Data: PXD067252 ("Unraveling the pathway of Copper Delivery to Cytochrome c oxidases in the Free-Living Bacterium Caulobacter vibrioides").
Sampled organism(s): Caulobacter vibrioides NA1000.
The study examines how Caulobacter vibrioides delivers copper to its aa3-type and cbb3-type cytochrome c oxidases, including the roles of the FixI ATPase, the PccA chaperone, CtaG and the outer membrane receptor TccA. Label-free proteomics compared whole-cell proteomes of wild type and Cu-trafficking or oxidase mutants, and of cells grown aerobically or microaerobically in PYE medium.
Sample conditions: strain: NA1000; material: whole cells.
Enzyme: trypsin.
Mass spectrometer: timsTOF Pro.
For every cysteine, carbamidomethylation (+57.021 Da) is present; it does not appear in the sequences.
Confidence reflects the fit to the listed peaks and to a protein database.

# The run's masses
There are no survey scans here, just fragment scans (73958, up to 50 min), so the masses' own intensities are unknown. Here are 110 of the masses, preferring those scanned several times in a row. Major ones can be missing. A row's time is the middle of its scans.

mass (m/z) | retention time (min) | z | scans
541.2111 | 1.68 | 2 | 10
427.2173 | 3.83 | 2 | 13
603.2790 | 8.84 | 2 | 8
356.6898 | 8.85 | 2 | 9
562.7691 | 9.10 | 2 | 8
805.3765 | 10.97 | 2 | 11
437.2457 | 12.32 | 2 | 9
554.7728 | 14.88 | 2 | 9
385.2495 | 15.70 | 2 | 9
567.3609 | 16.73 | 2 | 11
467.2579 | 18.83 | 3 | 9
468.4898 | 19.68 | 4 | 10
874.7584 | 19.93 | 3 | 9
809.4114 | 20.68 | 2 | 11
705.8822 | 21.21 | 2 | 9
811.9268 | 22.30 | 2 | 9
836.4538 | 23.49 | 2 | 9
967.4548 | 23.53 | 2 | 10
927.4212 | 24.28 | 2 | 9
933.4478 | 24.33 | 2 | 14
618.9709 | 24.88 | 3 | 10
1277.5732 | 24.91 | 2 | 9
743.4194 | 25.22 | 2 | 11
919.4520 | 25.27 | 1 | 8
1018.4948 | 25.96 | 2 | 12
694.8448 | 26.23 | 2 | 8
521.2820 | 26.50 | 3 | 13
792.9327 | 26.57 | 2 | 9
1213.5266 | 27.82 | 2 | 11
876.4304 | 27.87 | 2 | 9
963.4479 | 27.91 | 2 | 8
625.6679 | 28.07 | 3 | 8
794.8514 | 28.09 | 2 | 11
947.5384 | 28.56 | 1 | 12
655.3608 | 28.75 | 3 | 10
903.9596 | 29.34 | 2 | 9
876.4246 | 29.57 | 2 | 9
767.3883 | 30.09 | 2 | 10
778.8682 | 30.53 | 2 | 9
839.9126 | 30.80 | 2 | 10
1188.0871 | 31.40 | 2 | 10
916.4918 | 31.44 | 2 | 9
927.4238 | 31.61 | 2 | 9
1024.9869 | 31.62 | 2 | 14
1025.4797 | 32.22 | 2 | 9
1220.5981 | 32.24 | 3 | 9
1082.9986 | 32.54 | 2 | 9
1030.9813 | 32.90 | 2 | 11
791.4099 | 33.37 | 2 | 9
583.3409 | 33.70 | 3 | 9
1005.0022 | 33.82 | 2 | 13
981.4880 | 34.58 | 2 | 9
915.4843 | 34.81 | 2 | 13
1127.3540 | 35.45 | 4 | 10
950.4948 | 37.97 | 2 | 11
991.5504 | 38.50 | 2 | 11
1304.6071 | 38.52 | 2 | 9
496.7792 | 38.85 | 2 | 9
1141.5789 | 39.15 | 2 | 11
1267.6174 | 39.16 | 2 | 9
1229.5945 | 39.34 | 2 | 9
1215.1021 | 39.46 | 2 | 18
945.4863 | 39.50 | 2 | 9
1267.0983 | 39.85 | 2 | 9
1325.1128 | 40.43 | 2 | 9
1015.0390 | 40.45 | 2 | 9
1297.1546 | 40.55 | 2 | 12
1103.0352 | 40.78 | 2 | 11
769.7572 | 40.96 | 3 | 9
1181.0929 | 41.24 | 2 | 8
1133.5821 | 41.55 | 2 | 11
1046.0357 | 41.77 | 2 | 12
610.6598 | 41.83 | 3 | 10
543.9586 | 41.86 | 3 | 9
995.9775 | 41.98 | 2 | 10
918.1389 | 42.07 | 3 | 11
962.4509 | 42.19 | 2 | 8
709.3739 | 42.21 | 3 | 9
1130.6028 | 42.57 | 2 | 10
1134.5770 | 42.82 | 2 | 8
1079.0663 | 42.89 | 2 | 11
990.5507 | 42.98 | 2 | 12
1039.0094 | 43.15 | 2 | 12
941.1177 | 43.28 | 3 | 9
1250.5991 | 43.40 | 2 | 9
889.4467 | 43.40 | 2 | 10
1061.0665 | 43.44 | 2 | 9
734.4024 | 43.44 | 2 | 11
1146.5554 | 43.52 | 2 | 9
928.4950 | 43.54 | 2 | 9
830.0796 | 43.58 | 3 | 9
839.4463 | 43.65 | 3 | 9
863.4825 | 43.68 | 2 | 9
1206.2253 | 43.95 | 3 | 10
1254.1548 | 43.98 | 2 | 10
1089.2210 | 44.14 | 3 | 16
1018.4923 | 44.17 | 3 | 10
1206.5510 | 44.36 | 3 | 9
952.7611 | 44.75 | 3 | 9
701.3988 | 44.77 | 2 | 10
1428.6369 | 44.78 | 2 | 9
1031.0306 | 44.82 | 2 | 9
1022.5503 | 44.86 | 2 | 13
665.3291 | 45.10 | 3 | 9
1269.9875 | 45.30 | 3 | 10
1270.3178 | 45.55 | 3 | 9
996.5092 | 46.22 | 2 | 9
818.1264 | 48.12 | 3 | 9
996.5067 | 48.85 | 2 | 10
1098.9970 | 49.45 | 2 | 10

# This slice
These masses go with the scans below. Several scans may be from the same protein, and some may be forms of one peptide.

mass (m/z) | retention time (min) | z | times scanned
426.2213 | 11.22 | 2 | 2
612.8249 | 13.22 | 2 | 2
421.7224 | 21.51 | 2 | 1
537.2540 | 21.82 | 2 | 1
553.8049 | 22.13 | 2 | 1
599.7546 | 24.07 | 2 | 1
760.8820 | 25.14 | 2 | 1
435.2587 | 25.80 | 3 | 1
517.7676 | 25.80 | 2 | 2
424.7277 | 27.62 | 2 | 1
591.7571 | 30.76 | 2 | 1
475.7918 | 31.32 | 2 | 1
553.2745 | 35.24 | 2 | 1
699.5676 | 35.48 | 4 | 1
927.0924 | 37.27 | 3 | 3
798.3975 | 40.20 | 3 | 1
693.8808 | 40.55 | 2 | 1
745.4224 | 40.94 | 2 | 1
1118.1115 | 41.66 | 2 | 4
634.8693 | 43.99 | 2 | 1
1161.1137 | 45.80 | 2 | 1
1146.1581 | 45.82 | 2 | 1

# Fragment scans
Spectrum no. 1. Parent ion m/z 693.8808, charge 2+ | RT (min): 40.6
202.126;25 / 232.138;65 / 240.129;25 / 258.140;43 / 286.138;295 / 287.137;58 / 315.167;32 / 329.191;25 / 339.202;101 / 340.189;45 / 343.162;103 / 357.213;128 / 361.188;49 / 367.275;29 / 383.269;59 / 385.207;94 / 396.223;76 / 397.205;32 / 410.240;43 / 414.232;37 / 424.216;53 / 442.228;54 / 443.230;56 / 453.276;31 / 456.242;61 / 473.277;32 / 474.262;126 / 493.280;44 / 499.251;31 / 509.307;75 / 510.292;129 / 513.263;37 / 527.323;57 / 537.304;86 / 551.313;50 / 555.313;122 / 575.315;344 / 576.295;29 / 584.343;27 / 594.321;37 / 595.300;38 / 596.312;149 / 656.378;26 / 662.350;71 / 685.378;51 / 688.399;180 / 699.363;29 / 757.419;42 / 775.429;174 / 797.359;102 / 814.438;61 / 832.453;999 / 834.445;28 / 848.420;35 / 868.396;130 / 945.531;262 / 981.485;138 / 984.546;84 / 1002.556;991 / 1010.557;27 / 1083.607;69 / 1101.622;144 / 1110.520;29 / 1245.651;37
Candidate sequences:
- GDLVGLGSLTLEGR [confident]
From: PDZ domain family protein (CCNA_00150, A0A0H3C2W3)
Annotation: y2 at 232.138 | a3 at 258.140 | b3 at 286.138 | int. GLGS at 315.167 | a4 at 357.213 | y3 at 361.188 | b4 at 385.207 | a5 at 414.232 | b5-H2O at 424.216 | b5 at 442.228 | y9²⁺ at 473.277 | y4 at 474.262 | b6-H2O at 537.304 | y11²⁺ at 551.313 | b6 at 555.313 | y5 at 575.315 | b7-H2O at 594.321 | y13-H2O²⁺ at 656.378 | precursor-NH3²⁺ at 685.378 | y6 at 688.399 | b8 at 699.363 | y7-H2O at 757.419 | y7 at 775.429 | y8-H2O at 814.438 | y8 at 832.453 | y9 at 945.531 | y10-H2O at 984.546 | y10 at 1002.556 | y11-H2O at 1083.607 | y11 at 1101.622

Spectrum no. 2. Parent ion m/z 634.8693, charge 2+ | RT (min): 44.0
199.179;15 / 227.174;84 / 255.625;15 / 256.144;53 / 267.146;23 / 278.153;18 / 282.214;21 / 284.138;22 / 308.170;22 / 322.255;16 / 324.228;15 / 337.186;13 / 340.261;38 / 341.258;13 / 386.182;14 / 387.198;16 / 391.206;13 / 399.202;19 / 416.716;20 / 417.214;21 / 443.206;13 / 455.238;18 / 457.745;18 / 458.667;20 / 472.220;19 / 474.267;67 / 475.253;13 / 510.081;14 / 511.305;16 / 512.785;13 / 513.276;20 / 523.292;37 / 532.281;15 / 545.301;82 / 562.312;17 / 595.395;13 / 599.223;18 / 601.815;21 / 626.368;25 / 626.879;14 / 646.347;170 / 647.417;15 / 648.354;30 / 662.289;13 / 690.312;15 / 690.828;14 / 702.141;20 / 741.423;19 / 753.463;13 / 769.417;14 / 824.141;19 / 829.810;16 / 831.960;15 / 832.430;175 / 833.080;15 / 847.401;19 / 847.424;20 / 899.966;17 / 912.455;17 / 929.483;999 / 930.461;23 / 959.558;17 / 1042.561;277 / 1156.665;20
Candidate sequences:
- ILLPWTAGLER [confident]
From: Type II secretion pathway protein M (CCNA_00181, A0A0H3C2Y8)
Annotation: a2 at 199.179 | b2 at 227.174 | int. PW-CO at 256.144 | int. PW at 284.138 | int. LLP at 324.228 | b3 at 340.261 | y7²⁺ at 416.716 | y7²⁺+i at 417.214 | y4 at 474.267 | y9-H2O²⁺ at 512.785 | y9-NH3²⁺ at 513.276 | y5 at 545.301 | y6 at 646.347 | y7 at 832.430 | y8-NH3 at 912.455 | y8 at 929.483 | y9 at 1042.561

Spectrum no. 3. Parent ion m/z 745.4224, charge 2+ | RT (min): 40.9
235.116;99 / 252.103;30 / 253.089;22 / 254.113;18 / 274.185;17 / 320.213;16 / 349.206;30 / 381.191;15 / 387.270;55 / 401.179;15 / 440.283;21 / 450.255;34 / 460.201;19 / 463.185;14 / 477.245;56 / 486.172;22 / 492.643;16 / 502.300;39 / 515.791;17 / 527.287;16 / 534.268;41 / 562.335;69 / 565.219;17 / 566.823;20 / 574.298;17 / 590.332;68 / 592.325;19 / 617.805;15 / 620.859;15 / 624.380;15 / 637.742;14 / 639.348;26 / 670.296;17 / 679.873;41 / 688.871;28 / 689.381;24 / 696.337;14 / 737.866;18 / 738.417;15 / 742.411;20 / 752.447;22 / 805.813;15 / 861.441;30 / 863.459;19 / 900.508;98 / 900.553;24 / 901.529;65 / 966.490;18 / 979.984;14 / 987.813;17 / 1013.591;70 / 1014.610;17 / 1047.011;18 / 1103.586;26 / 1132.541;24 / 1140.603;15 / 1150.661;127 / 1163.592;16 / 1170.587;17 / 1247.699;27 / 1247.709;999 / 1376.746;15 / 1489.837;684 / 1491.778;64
Candidate sequences:
- LEPHIGEVLDVLR [confident]
From: 4-diphosphocytidyl-2-C-methyl-D-erythritol kinase (ispE, B8H510)
Annotation: y3 at 387.270 | b4 at 477.245 | y4 at 502.300 | int. PHIGE at 534.268 | a5 at 562.335 | y10-H2O²⁺ at 566.823 | b5 at 590.332 | y12-H2O²⁺ at 679.873 | y12²⁺ at 688.871 | y8 at 900.508 | y9 at 1013.591 | b10 at 1103.586 | y10 at 1150.661 | y11 at 1247.709 | y12 at 1376.746 | precursor at 1489.837

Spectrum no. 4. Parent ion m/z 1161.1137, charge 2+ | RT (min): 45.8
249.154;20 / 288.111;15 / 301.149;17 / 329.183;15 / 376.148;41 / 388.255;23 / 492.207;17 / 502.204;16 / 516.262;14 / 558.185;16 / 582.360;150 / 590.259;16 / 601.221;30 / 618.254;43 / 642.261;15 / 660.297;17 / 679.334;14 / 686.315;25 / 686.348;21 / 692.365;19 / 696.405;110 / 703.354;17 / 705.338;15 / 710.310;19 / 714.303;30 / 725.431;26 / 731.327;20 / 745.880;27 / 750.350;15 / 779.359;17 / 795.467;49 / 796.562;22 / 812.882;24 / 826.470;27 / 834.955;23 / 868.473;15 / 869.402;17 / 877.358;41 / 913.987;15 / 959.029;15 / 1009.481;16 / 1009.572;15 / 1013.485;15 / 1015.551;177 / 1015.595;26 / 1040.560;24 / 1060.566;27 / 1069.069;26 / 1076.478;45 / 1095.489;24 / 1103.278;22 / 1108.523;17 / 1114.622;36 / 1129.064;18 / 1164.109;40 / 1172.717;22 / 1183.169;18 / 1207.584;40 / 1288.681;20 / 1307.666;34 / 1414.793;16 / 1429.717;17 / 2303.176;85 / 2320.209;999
Candidate sequences:
- ANGPDYIYSLLVGYVNPPAGLK [fairly confident]
From: Cytochrome c1 (CCNA_00507, A0A0H3C704)
Annotation: int. PDY at 376.148 | y4 at 388.255 | y6 at 582.360 | a6 at 590.259 | b6-NH3 at 601.221 | b6 at 618.254 | y7 at 696.405 | b7-NH3 at 714.303 | b7 at 731.327 | y8 at 795.467 | b8-NH3 at 877.358 | y10 at 1015.551 | y11 at 1114.622 | b11 at 1207.584 | b12-H2O at 1288.681

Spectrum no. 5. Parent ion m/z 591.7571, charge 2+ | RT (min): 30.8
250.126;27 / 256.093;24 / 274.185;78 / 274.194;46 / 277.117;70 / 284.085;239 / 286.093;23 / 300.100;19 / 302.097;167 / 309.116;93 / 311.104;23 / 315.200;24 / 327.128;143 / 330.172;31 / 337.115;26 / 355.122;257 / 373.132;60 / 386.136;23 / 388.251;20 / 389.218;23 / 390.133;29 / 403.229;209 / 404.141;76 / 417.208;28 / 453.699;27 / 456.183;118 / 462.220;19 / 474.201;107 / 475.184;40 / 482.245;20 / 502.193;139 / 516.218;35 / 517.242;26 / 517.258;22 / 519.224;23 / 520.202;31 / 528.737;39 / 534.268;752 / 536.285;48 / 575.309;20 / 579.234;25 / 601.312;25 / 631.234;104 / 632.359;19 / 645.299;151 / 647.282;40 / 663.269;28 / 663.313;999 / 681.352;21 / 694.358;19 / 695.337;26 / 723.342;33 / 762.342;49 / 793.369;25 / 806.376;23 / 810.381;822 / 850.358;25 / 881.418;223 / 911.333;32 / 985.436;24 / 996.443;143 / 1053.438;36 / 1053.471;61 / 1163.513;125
Candidate sequences:
- EGDAFEMEVR [confident]
From: PDZ domain family protein (CCNA_00150, A0A0H3C2W3)
Annotation: y2 at 274.185 | int. FE at 277.117 | b3-H2O at 284.085 | b3 at 302.097 | b4-H2O at 355.122 | b4 at 373.132 | int. EME at 390.133 | y3 at 403.229 | b5-H2O at 502.193 | y4-NH3 at 517.242 | b5 at 520.202 | y4 at 534.268 | b6-H2O at 631.234 | y5-H2O at 645.299 | y5 at 663.313 | y6 at 810.381 | y7 at 881.418 | y8 at 996.443 | y9 at 1053.471

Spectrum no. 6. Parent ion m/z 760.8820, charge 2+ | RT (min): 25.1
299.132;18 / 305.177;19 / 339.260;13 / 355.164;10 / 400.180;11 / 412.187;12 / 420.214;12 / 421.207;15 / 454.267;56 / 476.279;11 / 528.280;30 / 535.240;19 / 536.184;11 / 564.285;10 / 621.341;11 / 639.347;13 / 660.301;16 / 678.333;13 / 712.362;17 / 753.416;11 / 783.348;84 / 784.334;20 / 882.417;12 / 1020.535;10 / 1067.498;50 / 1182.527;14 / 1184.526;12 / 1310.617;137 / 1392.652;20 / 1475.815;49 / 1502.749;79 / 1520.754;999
Candidate sequences:
- PLKDGQVTFDDGTK [confident]
From: Cytochrome c1 (CCNA_00507, A0A0H3C704)
Annotation: y3 at 305.177 | int. DGQV at 400.180 | y4 at 420.214 | b4 at 454.267 | y5 at 535.240 | b6-H2O at 621.341 | b6 at 639.347 | y13²⁺ at 712.362 | y7 at 783.348 | y8 at 882.417 | y10 at 1067.498 | y11 at 1182.527 | y12 at 1310.617 | precursor at 1520.754

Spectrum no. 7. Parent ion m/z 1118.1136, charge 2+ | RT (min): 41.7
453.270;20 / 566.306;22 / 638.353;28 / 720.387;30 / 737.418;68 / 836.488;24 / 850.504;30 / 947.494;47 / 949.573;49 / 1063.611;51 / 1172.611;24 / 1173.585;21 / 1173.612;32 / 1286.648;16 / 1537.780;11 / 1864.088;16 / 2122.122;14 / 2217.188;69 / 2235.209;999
Candidate sequences:
- LPELNAVLVNPGAPSPTGAVYR [fairly confident]
From: 4-diphosphocytidyl-2-C-methyl-D-erythritol kinase (ispE, B8H510)
Annotation: b4 at 453.270 | b6 at 638.353 | b7-NH3 at 720.387 | b7 at 737.418 | b8 at 850.504 | y9 at 947.494 | b9 at 949.573 | b10 at 1063.611 | y12 at 1172.611 | y12+i at 1173.612 | y13 at 1286.648 | y21 at 2122.122 | precursor at 2235.209

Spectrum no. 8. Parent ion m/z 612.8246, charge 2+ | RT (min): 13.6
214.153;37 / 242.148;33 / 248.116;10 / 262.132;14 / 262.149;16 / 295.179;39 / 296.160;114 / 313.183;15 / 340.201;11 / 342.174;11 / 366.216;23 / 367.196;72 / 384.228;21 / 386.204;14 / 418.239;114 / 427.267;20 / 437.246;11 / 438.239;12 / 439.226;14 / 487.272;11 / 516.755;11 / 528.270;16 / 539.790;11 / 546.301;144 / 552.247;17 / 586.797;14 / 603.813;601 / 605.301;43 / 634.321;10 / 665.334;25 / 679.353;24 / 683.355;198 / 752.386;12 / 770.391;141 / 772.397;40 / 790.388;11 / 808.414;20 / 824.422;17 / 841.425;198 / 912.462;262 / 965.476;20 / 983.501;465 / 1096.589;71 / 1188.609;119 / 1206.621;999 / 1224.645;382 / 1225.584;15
Candidate sequences:
- QIAAASHQGVSR [confident]
From: Type IV secretory pathway, VirB11 ATPase (CCNA_02505, A0A0H3C9Y5)
Annotation: a2 at 214.153 | b2 at 242.148 | y2 at 262.149 | b3-H2O at 295.179 | b3-NH3 at 296.160 | b3 at 313.183 | b4-H2O at 366.216 | b4-NH3 at 367.196 | b4 at 384.228 | y4 at 418.239 | b5-H2O at 437.246 | b5-NH3 at 438.239 | b11-H2O²⁺ at 516.755 | y11-H2O²⁺ at 539.790 | y5 at 546.301 | precursor-H2O²⁺ at 603.813 | b7 at 679.353 | y6 at 683.355 | y7-H2O at 752.386 | y7 at 770.391 | b8-NH3 at 790.388 | y8 at 841.425 | y9 at 912.462 | y10-H2O at 965.476 | y10 at 983.501 | y11 at 1096.589 | precursor at 1224.645

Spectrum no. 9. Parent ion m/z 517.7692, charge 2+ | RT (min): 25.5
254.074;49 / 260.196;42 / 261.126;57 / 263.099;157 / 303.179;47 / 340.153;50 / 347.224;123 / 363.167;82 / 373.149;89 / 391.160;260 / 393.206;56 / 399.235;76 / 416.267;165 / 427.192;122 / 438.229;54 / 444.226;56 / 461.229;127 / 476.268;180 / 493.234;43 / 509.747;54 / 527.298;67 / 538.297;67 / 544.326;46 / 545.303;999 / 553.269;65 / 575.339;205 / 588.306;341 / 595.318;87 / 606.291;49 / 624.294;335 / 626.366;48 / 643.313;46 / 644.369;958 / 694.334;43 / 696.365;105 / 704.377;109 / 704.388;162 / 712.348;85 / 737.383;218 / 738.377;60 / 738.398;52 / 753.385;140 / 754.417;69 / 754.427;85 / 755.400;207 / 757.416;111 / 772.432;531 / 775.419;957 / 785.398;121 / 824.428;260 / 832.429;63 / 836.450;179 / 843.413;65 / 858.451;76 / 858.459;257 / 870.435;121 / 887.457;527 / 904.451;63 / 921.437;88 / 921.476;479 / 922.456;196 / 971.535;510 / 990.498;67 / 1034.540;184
Candidate sequences:
- FDQVQ(deam)LQR [confident]
From: Cytochrome c1 (CCNA_00507, A0A0H3C704)
Annotation: b2 at 263.099 | y2 at 303.179 | a3 at 363.167 | b3-H2O at 373.149 | b3 at 391.160 | y3-NH3 at 399.235 | y3 at 416.267 | y7²⁺ at 444.226 | y4 at 545.303 | y5 at 644.369 | y6-NH3 at 755.400 | y6 at 772.432 | y7-NH3 at 870.435 | y7 at 887.457

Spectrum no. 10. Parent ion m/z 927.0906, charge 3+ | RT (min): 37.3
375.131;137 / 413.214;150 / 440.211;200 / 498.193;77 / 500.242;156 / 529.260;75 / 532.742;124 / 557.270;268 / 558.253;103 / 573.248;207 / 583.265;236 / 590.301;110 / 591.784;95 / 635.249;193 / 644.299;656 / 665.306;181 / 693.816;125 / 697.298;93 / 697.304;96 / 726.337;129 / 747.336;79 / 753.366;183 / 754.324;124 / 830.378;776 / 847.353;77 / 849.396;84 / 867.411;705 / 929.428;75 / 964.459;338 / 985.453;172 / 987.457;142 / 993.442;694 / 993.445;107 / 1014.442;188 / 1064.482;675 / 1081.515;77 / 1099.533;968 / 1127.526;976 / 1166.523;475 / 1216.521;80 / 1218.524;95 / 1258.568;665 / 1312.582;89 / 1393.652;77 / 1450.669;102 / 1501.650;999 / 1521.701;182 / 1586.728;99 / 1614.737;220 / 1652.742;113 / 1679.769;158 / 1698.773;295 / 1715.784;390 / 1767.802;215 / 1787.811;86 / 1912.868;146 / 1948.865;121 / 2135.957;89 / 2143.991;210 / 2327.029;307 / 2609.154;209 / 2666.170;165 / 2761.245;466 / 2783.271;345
Candidate sequences:
- IGPGQHYNPYMAGDLTAYWSGSHEK [confident]
From: Cytochrome c1 (CCNA_00507, A0A0H3C704)
Annotation: int. MAGD at 375.131 | y3 at 413.214 | y4 at 500.242 | y9²⁺ at 532.742 | y5 at 557.270 | y10²⁺ at 583.265 | b6 at 590.301 | int. PYMAGD at 635.249 | y6 at 644.299 | b12²⁺ at 665.306 | b13²⁺ at 693.816 | int. PGQHYN at 697.304 | b7 at 753.366 | y7 at 830.378 | b8-H2O at 849.396 | b8 at 867.411 | b9 at 964.459 | y8 at 993.442 | y9 at 1064.482 | a10 at 1099.533 | b10 at 1127.526 | b11 at 1258.568 | b12-NH3 at 1312.582 | y12 at 1393.652 | y13 at 1450.669 | b14 at 1501.650 | y14 at 1521.701 | b15 at 1614.737 | y15 at 1652.742 | b16-NH3 at 1698.773 | b16 at 1715.784 | y17 at 1912.868 | b19 at 2135.957 | y20 at 2327.029 | y23 at 2609.154 | y24 at 2666.170

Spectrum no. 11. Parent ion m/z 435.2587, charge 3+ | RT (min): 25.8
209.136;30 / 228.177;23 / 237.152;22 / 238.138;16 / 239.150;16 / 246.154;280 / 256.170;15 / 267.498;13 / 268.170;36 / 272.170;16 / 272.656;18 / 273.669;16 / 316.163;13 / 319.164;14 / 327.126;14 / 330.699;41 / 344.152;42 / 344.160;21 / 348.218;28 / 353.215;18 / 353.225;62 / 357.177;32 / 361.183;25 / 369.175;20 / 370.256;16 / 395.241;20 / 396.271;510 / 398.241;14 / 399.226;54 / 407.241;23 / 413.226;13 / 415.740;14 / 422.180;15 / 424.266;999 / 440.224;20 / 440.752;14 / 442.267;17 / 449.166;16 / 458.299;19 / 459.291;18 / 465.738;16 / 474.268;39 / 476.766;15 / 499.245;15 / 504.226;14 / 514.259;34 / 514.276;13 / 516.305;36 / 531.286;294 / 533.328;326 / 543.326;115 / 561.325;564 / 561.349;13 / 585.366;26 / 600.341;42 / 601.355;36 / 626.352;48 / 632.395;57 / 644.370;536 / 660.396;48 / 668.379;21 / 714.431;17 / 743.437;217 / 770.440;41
Candidate sequences:
- RVPAHVLGLDAR [confident]
From: PDZ domain family protein (CCNA_00150, A0A0H3C2W3)
Annotation: a2 at 228.177 | b2-NH3 at 239.150 | y2 at 246.154 | b5-NH3²⁺ at 272.656 | b6²⁺ at 330.699 | y3-NH3 at 344.160 | b3 at 353.225 | int. GLDA at 357.177 | y3 at 361.183 | a4 at 396.271 | b4-NH3 at 407.241 | b4 at 424.266 | y8²⁺ at 440.752 | y4 at 474.268 | y5-NH3 at 514.259 | y5 at 531.286 | a5 at 533.328 | b5 at 561.325 | y6-H2O at 626.352 | a6 at 632.395 | y6 at 644.370 | b6 at 660.396 | y7 at 743.437

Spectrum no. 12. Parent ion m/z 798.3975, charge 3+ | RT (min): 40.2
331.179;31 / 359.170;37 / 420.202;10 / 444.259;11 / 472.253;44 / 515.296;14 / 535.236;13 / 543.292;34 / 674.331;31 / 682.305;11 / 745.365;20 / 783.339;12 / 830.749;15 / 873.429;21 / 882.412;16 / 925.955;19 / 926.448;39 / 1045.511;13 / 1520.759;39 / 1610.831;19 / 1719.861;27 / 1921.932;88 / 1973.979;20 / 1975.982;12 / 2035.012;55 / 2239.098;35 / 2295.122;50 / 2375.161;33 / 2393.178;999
Relative to scan 6, this peptide measures about 872.42 Da heavier. The peaks in common include scan 6's y5, y7 and y8.
Candidate sequences:
- PGGFIAMAQPLKDGQVTFDDGTK [confident]
From: Cytochrome c1 (CCNA_00507, A0A0H3C704)
Annotation: b4 at 359.170 | y4 at 420.202 | a5 at 444.259 | b5 at 472.253 | a6 at 515.296 | y5 at 535.236 | b6 at 543.292 | b7 at 674.331 | y6 at 682.305 | b8 at 745.365 | y7 at 783.339 | b9 at 873.429 | y8 at 882.412 | y17²⁺ at 925.955 | y14 at 1520.759 | b16 at 1610.831 | y16 at 1719.861 | y18 at 1921.932 | b19 at 1973.979 | y19 at 2035.012 | y21 at 2239.098 | precursor at 2393.178

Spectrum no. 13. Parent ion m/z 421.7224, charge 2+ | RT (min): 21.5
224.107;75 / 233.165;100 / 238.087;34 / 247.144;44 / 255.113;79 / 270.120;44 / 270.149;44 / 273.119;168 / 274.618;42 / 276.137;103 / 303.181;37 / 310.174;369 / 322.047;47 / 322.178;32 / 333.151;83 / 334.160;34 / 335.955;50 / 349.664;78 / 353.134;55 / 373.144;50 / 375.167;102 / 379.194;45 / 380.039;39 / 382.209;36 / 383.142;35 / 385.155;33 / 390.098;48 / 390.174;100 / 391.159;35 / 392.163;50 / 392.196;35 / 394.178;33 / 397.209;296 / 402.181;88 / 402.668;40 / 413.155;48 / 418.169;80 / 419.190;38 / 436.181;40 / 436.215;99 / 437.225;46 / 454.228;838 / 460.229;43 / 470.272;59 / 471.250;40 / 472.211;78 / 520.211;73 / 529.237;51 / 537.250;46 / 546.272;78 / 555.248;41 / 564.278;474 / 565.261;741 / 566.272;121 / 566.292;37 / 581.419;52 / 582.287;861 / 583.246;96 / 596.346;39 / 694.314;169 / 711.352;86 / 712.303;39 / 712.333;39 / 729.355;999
Candidate sequences:
- LFQGSYK [confident]
From: Phosphatidylglycerophosphate synthase (CCNA_01217, A0A0H3C8X4)
Annotation: a2 at 233.165 | int. QGS at 273.119 | y2 at 310.174 | y3-H2O at 379.194 | y3 at 397.209 | int. QGSY at 436.181 | y4-H2O at 436.215 | y4 at 454.228 | y5-H2O at 564.278 | y5-NH3 at 565.261 | y5 at 582.287 | y6-H2O at 711.352 | y6-NH3 at 712.333 | y6 at 729.355

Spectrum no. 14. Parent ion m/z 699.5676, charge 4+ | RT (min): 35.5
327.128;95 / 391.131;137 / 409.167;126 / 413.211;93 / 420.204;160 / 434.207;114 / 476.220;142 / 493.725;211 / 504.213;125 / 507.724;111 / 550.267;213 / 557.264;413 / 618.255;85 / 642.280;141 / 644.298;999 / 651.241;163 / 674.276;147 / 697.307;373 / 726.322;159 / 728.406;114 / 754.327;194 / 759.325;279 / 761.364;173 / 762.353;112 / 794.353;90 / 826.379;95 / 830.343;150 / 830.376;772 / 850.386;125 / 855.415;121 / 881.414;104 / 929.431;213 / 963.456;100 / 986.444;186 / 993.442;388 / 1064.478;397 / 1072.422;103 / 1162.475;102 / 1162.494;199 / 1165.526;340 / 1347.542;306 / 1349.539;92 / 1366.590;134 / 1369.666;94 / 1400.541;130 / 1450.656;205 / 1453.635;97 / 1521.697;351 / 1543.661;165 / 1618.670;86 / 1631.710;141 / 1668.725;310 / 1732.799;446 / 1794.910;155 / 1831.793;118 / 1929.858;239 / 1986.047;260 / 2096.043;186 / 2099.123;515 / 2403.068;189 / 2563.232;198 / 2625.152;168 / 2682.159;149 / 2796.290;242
Relative to scan 10, this peptide measures about 15.99 Da heavier. Recurring here: scan 10's y3, y5, y6, y7, y8, y9, y13 and y14. Moved by the same mass: that scan's y15 to 1668.725, y23 to 2625.152, y24 to 2682.159.
Candidate sequences:
- IGPGQHYNPYM(ox)AGDLTAYWSGSHEK [confident]
From: Cytochrome c1 (CCNA_00507, A0A0H3C704)
Annotation: y3 at 413.211 | b8²⁺ at 434.207 | y5 at 557.264 | y6 at 644.298 | int. PYM(ox)AGD at 651.241 | int. PGQHYN at 697.307 | b14²⁺ at 759.325 | y7 at 830.376 | b8-NH3 at 850.386 | y8 at 993.442 | y9 at 1064.478 | y10 at 1165.526 | y13 at 1450.656 | y14 at 1521.697 | y15 at 1668.725 | y16 at 1831.793 | y23 at 2625.152 | y24 at 2682.159

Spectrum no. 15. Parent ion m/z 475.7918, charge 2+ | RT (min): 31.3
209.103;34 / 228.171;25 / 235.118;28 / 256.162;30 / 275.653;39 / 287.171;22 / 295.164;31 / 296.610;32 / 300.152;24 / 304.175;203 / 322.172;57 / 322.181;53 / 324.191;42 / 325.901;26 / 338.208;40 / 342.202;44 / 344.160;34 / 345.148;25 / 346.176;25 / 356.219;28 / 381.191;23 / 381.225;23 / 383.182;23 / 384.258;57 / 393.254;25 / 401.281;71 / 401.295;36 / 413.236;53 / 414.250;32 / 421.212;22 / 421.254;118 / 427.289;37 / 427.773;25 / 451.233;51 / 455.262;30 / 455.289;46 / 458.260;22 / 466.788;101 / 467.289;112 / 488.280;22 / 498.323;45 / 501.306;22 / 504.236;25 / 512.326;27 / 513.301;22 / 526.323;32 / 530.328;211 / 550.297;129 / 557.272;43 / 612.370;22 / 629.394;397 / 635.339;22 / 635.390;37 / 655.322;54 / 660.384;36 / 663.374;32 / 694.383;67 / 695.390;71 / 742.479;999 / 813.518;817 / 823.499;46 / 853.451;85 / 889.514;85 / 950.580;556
Candidate sequences:
- HALVEILR [confident]
From: Ribosome-binding factor A (rbfA, B8GWZ3)
Annotation: b2 at 209.103 | b5²⁺ at 275.653 | b3-H2O at 304.175 | b3 at 322.181 | int. LVE-H2O at 324.191 | int. EIL-H2O at 338.208 | int. LVE at 342.202 | int. EIL at 356.219 | y3-NH3 at 384.258 | y3 at 401.281 | int. ALVE at 413.236 | b4 at 421.254 | precursor-H2O²⁺ at 466.788 | precursor-H2O²⁺+i at 467.289 | y4-NH3 at 513.301 | y4 at 530.328 | b5 at 550.297 | y5-NH3 at 612.370 | y5 at 629.394 | b6 at 663.374 | y6 at 742.479 | y7 at 813.518 | precursor at 950.580

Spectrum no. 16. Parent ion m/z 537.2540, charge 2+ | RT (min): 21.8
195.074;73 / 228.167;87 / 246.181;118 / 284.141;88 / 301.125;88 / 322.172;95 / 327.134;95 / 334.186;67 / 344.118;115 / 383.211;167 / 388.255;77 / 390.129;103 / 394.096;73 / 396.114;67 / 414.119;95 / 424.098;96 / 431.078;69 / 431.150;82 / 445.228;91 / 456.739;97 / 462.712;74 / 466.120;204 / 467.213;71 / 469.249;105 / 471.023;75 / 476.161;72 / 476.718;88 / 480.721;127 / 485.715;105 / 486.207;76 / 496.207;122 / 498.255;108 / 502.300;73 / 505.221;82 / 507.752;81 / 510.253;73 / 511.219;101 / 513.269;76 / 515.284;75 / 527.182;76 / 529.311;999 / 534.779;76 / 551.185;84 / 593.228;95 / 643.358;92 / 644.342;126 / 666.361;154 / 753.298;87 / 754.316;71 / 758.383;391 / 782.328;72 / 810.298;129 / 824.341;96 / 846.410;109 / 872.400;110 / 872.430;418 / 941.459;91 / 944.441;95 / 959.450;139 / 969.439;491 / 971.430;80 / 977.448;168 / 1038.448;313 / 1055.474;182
Candidate sequences:
- NSNDNPWVK [confident]
From: Cytochrome c1 (CCNA_00507, A0A0H3C704)
Annotation: y2 at 246.181 | int. NDN at 344.118 | int. PWV at 383.211 | b4-NH3 at 414.119 | b4 at 431.150 | b5-H2O at 527.182 | y4 at 529.311 | y5 at 643.358 | y6 at 758.383 | y7 at 872.430 | y8-H2O at 941.459 | y8 at 959.450

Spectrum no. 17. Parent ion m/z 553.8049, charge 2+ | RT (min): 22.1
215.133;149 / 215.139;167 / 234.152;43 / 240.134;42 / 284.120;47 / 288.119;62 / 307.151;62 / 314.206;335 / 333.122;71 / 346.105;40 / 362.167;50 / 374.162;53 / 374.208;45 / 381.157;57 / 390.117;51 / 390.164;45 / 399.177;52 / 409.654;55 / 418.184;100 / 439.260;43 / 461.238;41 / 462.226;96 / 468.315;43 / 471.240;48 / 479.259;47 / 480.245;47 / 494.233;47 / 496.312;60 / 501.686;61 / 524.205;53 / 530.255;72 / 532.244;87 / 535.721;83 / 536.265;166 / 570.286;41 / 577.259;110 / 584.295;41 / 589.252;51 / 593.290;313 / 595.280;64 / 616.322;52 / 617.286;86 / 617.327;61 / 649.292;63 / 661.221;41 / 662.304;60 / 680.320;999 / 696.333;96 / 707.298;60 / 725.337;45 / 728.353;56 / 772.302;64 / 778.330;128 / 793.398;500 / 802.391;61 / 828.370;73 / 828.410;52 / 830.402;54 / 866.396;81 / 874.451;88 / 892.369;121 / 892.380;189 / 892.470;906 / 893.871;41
Candidate sequences:
- TIVLSGGTSSGK [fairly confident]
From: Type IV secretory pathway, VirB11 ATPase (CCNA_02505, A0A0H3C9Y5)
Annotation: b2 at 215.139 | b3 at 314.206 | y5-H2O at 461.238 | b5-H2O at 496.312 | y6 at 536.265 | y7 at 593.290 | y8-H2O at 662.304 | y8 at 680.320 | y9 at 793.398 | y10-H2O at 874.451 | y10 at 892.470

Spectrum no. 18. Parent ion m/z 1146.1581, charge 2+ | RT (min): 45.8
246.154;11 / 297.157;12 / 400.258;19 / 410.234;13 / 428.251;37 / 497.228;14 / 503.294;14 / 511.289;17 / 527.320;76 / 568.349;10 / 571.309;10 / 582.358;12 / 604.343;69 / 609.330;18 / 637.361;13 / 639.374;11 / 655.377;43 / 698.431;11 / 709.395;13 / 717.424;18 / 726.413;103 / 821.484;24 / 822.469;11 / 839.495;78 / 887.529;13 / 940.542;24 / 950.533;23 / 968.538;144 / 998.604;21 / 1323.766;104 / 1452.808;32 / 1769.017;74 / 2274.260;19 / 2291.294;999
Candidate sequences:
- SGLGLVQALEPLDLPAITLGSAR [confident]
From: PDZ domain family protein (CCNA_00150, A0A0H3C2W3)
Annotation: y2 at 246.154 | b4-H2O at 297.157 | a5 at 400.258 | b5 at 428.251 | y5 at 503.294 | b6 at 527.320 | y6 at 604.343 | b7-H2O at 637.361 | b7 at 655.377 | b8-NH3 at 709.395 | y7 at 717.424 | b8 at 726.413 | b9-H2O at 821.484 | b9-NH3 at 822.469 | b9 at 839.495 | a10 at 940.542 | b10-H2O at 950.533 | b10 at 968.538 | y10 at 998.604 | y13 at 1323.766 | y14 at 1452.808 | precursor at 2291.294

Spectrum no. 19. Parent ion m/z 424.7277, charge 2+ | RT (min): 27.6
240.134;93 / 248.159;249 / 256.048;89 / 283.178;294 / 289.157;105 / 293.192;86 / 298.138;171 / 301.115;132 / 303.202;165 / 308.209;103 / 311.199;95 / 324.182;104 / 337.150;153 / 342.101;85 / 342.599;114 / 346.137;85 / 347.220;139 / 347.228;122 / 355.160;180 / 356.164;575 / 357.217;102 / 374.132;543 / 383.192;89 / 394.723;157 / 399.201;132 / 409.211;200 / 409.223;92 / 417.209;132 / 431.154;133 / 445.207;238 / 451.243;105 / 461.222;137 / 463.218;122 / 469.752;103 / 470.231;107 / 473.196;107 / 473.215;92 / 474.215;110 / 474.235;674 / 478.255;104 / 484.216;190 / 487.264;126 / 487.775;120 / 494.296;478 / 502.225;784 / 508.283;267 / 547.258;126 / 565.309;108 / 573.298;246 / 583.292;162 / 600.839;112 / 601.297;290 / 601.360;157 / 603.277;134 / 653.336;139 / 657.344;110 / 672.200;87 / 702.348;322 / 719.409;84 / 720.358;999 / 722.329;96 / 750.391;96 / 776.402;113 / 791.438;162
Candidate sequences:
- GVT(-h2o)DFVTK [tentative]
- GVTD(-h2o)FVTK [tentative]
Same sequence; the site is what is uncertain.
From: Phosphatidylglycerophosphate synthase (CCNA_01217, A0A0H3C8X4)
Annotation (best match): b3 at 240.134 | y2 at 248.159 | int. VT(-h2o)D at 298.138 | b4-H2O at 337.150 | int. T(-h2o)DF at 346.137 | y3 at 347.228 | b4 at 355.160 | int. VT(-h2o)DF at 445.207 | int. DFVT at 463.218 | a5 at 474.235 | b5-H2O at 484.216 | y4 at 494.296 | b5 at 502.225 | a6 at 573.298 | b6-H2O at 583.292 | b6 at 601.297 | b7 at 702.348

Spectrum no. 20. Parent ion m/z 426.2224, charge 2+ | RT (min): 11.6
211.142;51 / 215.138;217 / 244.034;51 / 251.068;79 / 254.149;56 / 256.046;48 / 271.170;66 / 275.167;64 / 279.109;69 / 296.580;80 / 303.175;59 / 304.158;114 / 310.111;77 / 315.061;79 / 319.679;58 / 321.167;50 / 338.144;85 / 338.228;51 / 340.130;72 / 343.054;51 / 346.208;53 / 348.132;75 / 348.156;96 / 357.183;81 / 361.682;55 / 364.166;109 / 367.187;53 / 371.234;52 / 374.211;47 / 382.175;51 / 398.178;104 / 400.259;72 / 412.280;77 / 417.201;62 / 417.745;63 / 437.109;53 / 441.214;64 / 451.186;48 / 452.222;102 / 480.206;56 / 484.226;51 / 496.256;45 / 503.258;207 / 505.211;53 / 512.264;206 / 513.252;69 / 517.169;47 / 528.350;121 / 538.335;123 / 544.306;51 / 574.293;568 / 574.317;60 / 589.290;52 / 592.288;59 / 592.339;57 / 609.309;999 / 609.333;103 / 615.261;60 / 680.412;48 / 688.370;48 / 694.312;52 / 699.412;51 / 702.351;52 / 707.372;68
Candidate sequences:
- EIPAHER [fairly confident]
From: Type IV secretory pathway, VirB11 ATPase (CCNA_02505, A0A0H3C9Y5)
Annotation: a2 at 215.138 | y2 at 304.158 | int. AHE at 338.144 | y3 at 441.214 | y4 at 512.264 | y5-NH3 at 592.288 | y5 at 609.309

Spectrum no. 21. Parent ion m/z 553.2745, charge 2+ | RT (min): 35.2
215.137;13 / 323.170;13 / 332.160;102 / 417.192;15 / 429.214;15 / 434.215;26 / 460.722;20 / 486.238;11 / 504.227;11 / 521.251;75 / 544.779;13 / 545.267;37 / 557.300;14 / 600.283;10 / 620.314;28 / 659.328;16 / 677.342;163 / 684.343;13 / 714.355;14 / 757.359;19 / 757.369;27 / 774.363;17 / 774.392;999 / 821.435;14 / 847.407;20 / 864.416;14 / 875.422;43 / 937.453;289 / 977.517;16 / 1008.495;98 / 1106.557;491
Candidate sequences:
- ALM(ox)AEGRGER [tentative]
From: a variant or close relative of 4-diphosphocytidyl-2-C-methyl-D-erythritol kinase (ispE, B8H510), if the peptide is right
Annotation: b3 at 332.160 | y7-NH3 at 757.359 | y7 at 774.392

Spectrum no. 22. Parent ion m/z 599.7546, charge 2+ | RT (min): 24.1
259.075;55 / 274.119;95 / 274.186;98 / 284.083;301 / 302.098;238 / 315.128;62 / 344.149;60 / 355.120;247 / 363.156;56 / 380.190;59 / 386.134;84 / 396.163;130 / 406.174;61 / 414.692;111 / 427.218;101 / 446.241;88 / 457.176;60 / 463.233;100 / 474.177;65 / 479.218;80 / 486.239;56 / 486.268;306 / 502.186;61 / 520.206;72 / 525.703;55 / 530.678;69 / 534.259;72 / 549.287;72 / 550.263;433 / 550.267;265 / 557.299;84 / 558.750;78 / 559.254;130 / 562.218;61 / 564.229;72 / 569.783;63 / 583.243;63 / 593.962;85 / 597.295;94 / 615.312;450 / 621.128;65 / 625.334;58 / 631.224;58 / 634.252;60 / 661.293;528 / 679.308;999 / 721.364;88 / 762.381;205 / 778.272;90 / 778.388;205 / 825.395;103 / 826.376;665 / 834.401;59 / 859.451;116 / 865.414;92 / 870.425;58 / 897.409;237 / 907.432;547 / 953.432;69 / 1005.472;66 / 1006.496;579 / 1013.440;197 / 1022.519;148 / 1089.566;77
Against scan 5, the neutral mass is about 15.99 Da heavier. The peaks in common include that scan's b3, b5 and y2. Shifted by that mass: that scan's y4 to 550.267, y5 to 679.308, y6 to 826.376, y7 to 897.409.
Candidate sequences:
- EGDAFEM(ox)EVR [confident]
From: PDZ domain family protein (CCNA_00150, A0A0H3C2W3)
Annotation: y2 at 274.186 | b3-H2O at 284.083 | b3 at 302.098 | b4-H2O at 355.120 | y4-CH4SO at 486.268 | b5-H2O at 502.186 | b5 at 520.206 | y4 at 550.267 | y5-CH4SO at 615.312 | b6-H2O at 631.224 | y5-H2O at 661.293 | y5 at 679.308 | y6-CH4SO at 762.381 | b7-H2O at 778.272 | y6 at 826.376 | y7 at 897.409

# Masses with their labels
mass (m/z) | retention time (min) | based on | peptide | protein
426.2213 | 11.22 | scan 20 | EIPAHER | Type IV secretory pathway, VirB11 ATPase (A0A0H3C9Y5)
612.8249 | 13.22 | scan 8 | QIAAASHQGVSR | Type IV secretory pathway, VirB11 ATPase (A0A0H3C9Y5)
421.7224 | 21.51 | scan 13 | LFQGSYK | Phosphatidylglycerophosphate synthase (A0A0H3C8X4)
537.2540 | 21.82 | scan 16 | NSNDNPWVK | Cytochrome c1 (A0A0H3C704)
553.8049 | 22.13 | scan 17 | TIVLSGGTSSGK | Type IV secretory pathway, VirB11 ATPase (A0A0H3C9Y5)
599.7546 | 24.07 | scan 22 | EGDAFEM(ox)EVR | PDZ domain family protein (A0A0H3C2W3)
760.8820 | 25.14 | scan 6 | PLKDGQVTFDDGTK | Cytochrome c1 (A0A0H3C704)
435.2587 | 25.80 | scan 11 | RVPAHVLGLDAR | PDZ domain family protein (A0A0H3C2W3)
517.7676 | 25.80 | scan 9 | FDQVQ(deam)LQR | Cytochrome c1 (A0A0H3C704)
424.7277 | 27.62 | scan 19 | GVT(-h2o)DFVTK (site uncertain) | Phosphatidylglycerophosphate synthase (A0A0H3C8X4)
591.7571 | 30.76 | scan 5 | EGDAFEMEVR | PDZ domain family protein (A0A0H3C2W3)
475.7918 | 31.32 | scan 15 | HALVEILR | rbfA
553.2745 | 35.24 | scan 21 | ALM(ox)AEGRGER (uncertain) | a variant or close relative of ispE, if the peptide is right
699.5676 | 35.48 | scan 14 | IGPGQHYNPYM(ox)AGDLTAYWSGSHEK | Cytochrome c1 (A0A0H3C704)
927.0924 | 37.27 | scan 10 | IGPGQHYNPYMAGDLTAYWSGSHEK | Cytochrome c1 (A0A0H3C704)
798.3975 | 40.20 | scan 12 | PGGFIAMAQPLKDGQVTFDDGTK | Cytochrome c1 (A0A0H3C704)
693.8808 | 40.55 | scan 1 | GDLVGLGSLTLEGR | PDZ domain family protein (A0A0H3C2W3)
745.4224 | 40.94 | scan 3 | LEPHIGEVLDVLR | ispE
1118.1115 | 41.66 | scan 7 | LPELNAVLVNPGAPSPTGAVYR | ispE
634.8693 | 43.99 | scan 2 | ILLPWTAGLER | Type II secretion pathway protein M (A0A0H3C2Y8)
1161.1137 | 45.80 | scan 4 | ANGPDYIYSLLVGYVNPPAGLK | Cytochrome c1 (A0A0H3C704)
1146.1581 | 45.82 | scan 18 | SGLGLVQALEPLDLPAITLGSAR | PDZ domain family protein (A0A0H3C2W3)

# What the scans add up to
- Scans 1, 5, 11, 18 and 22: 4 peptides of PDZ domain family protein (CCNA_00150, A0A0H3C2W3). These scans cover residues 88-122, 183-196 and 302-311 of its 325 residues.
- Scans 3 and 7: 2 peptides of 4-diphosphocytidyl-2-C-methyl-D-erythritol kinase (ispE, B8H510). These scans cover residues 163-184 and 229-241 of its 290 residues. Scan 21 may belong here too.
- Scans 4, 6, 9, 10, 12, 14 and 16: 6 peptides of Cytochrome c1 (CCNA_00507, A0A0H3C704). These scans cover residues 43-50, 87-95, 154-200 and 203-225 of its 281 residues.
- Scans 8, 17 and 20: 3 peptides of Type IV secretory pathway, VirB11 ATPase (CCNA_02505, A0A0H3C9Y5). These scans cover residues 62-73, 160-171 and 181-187 of its 322 residues.
- Scans 13 and 19: 2 peptides of Phosphatidylglycerophosphate synthase (CCNA_01217, A0A0H3C8X4). These scans cover residues 152-166 of its 375 residues.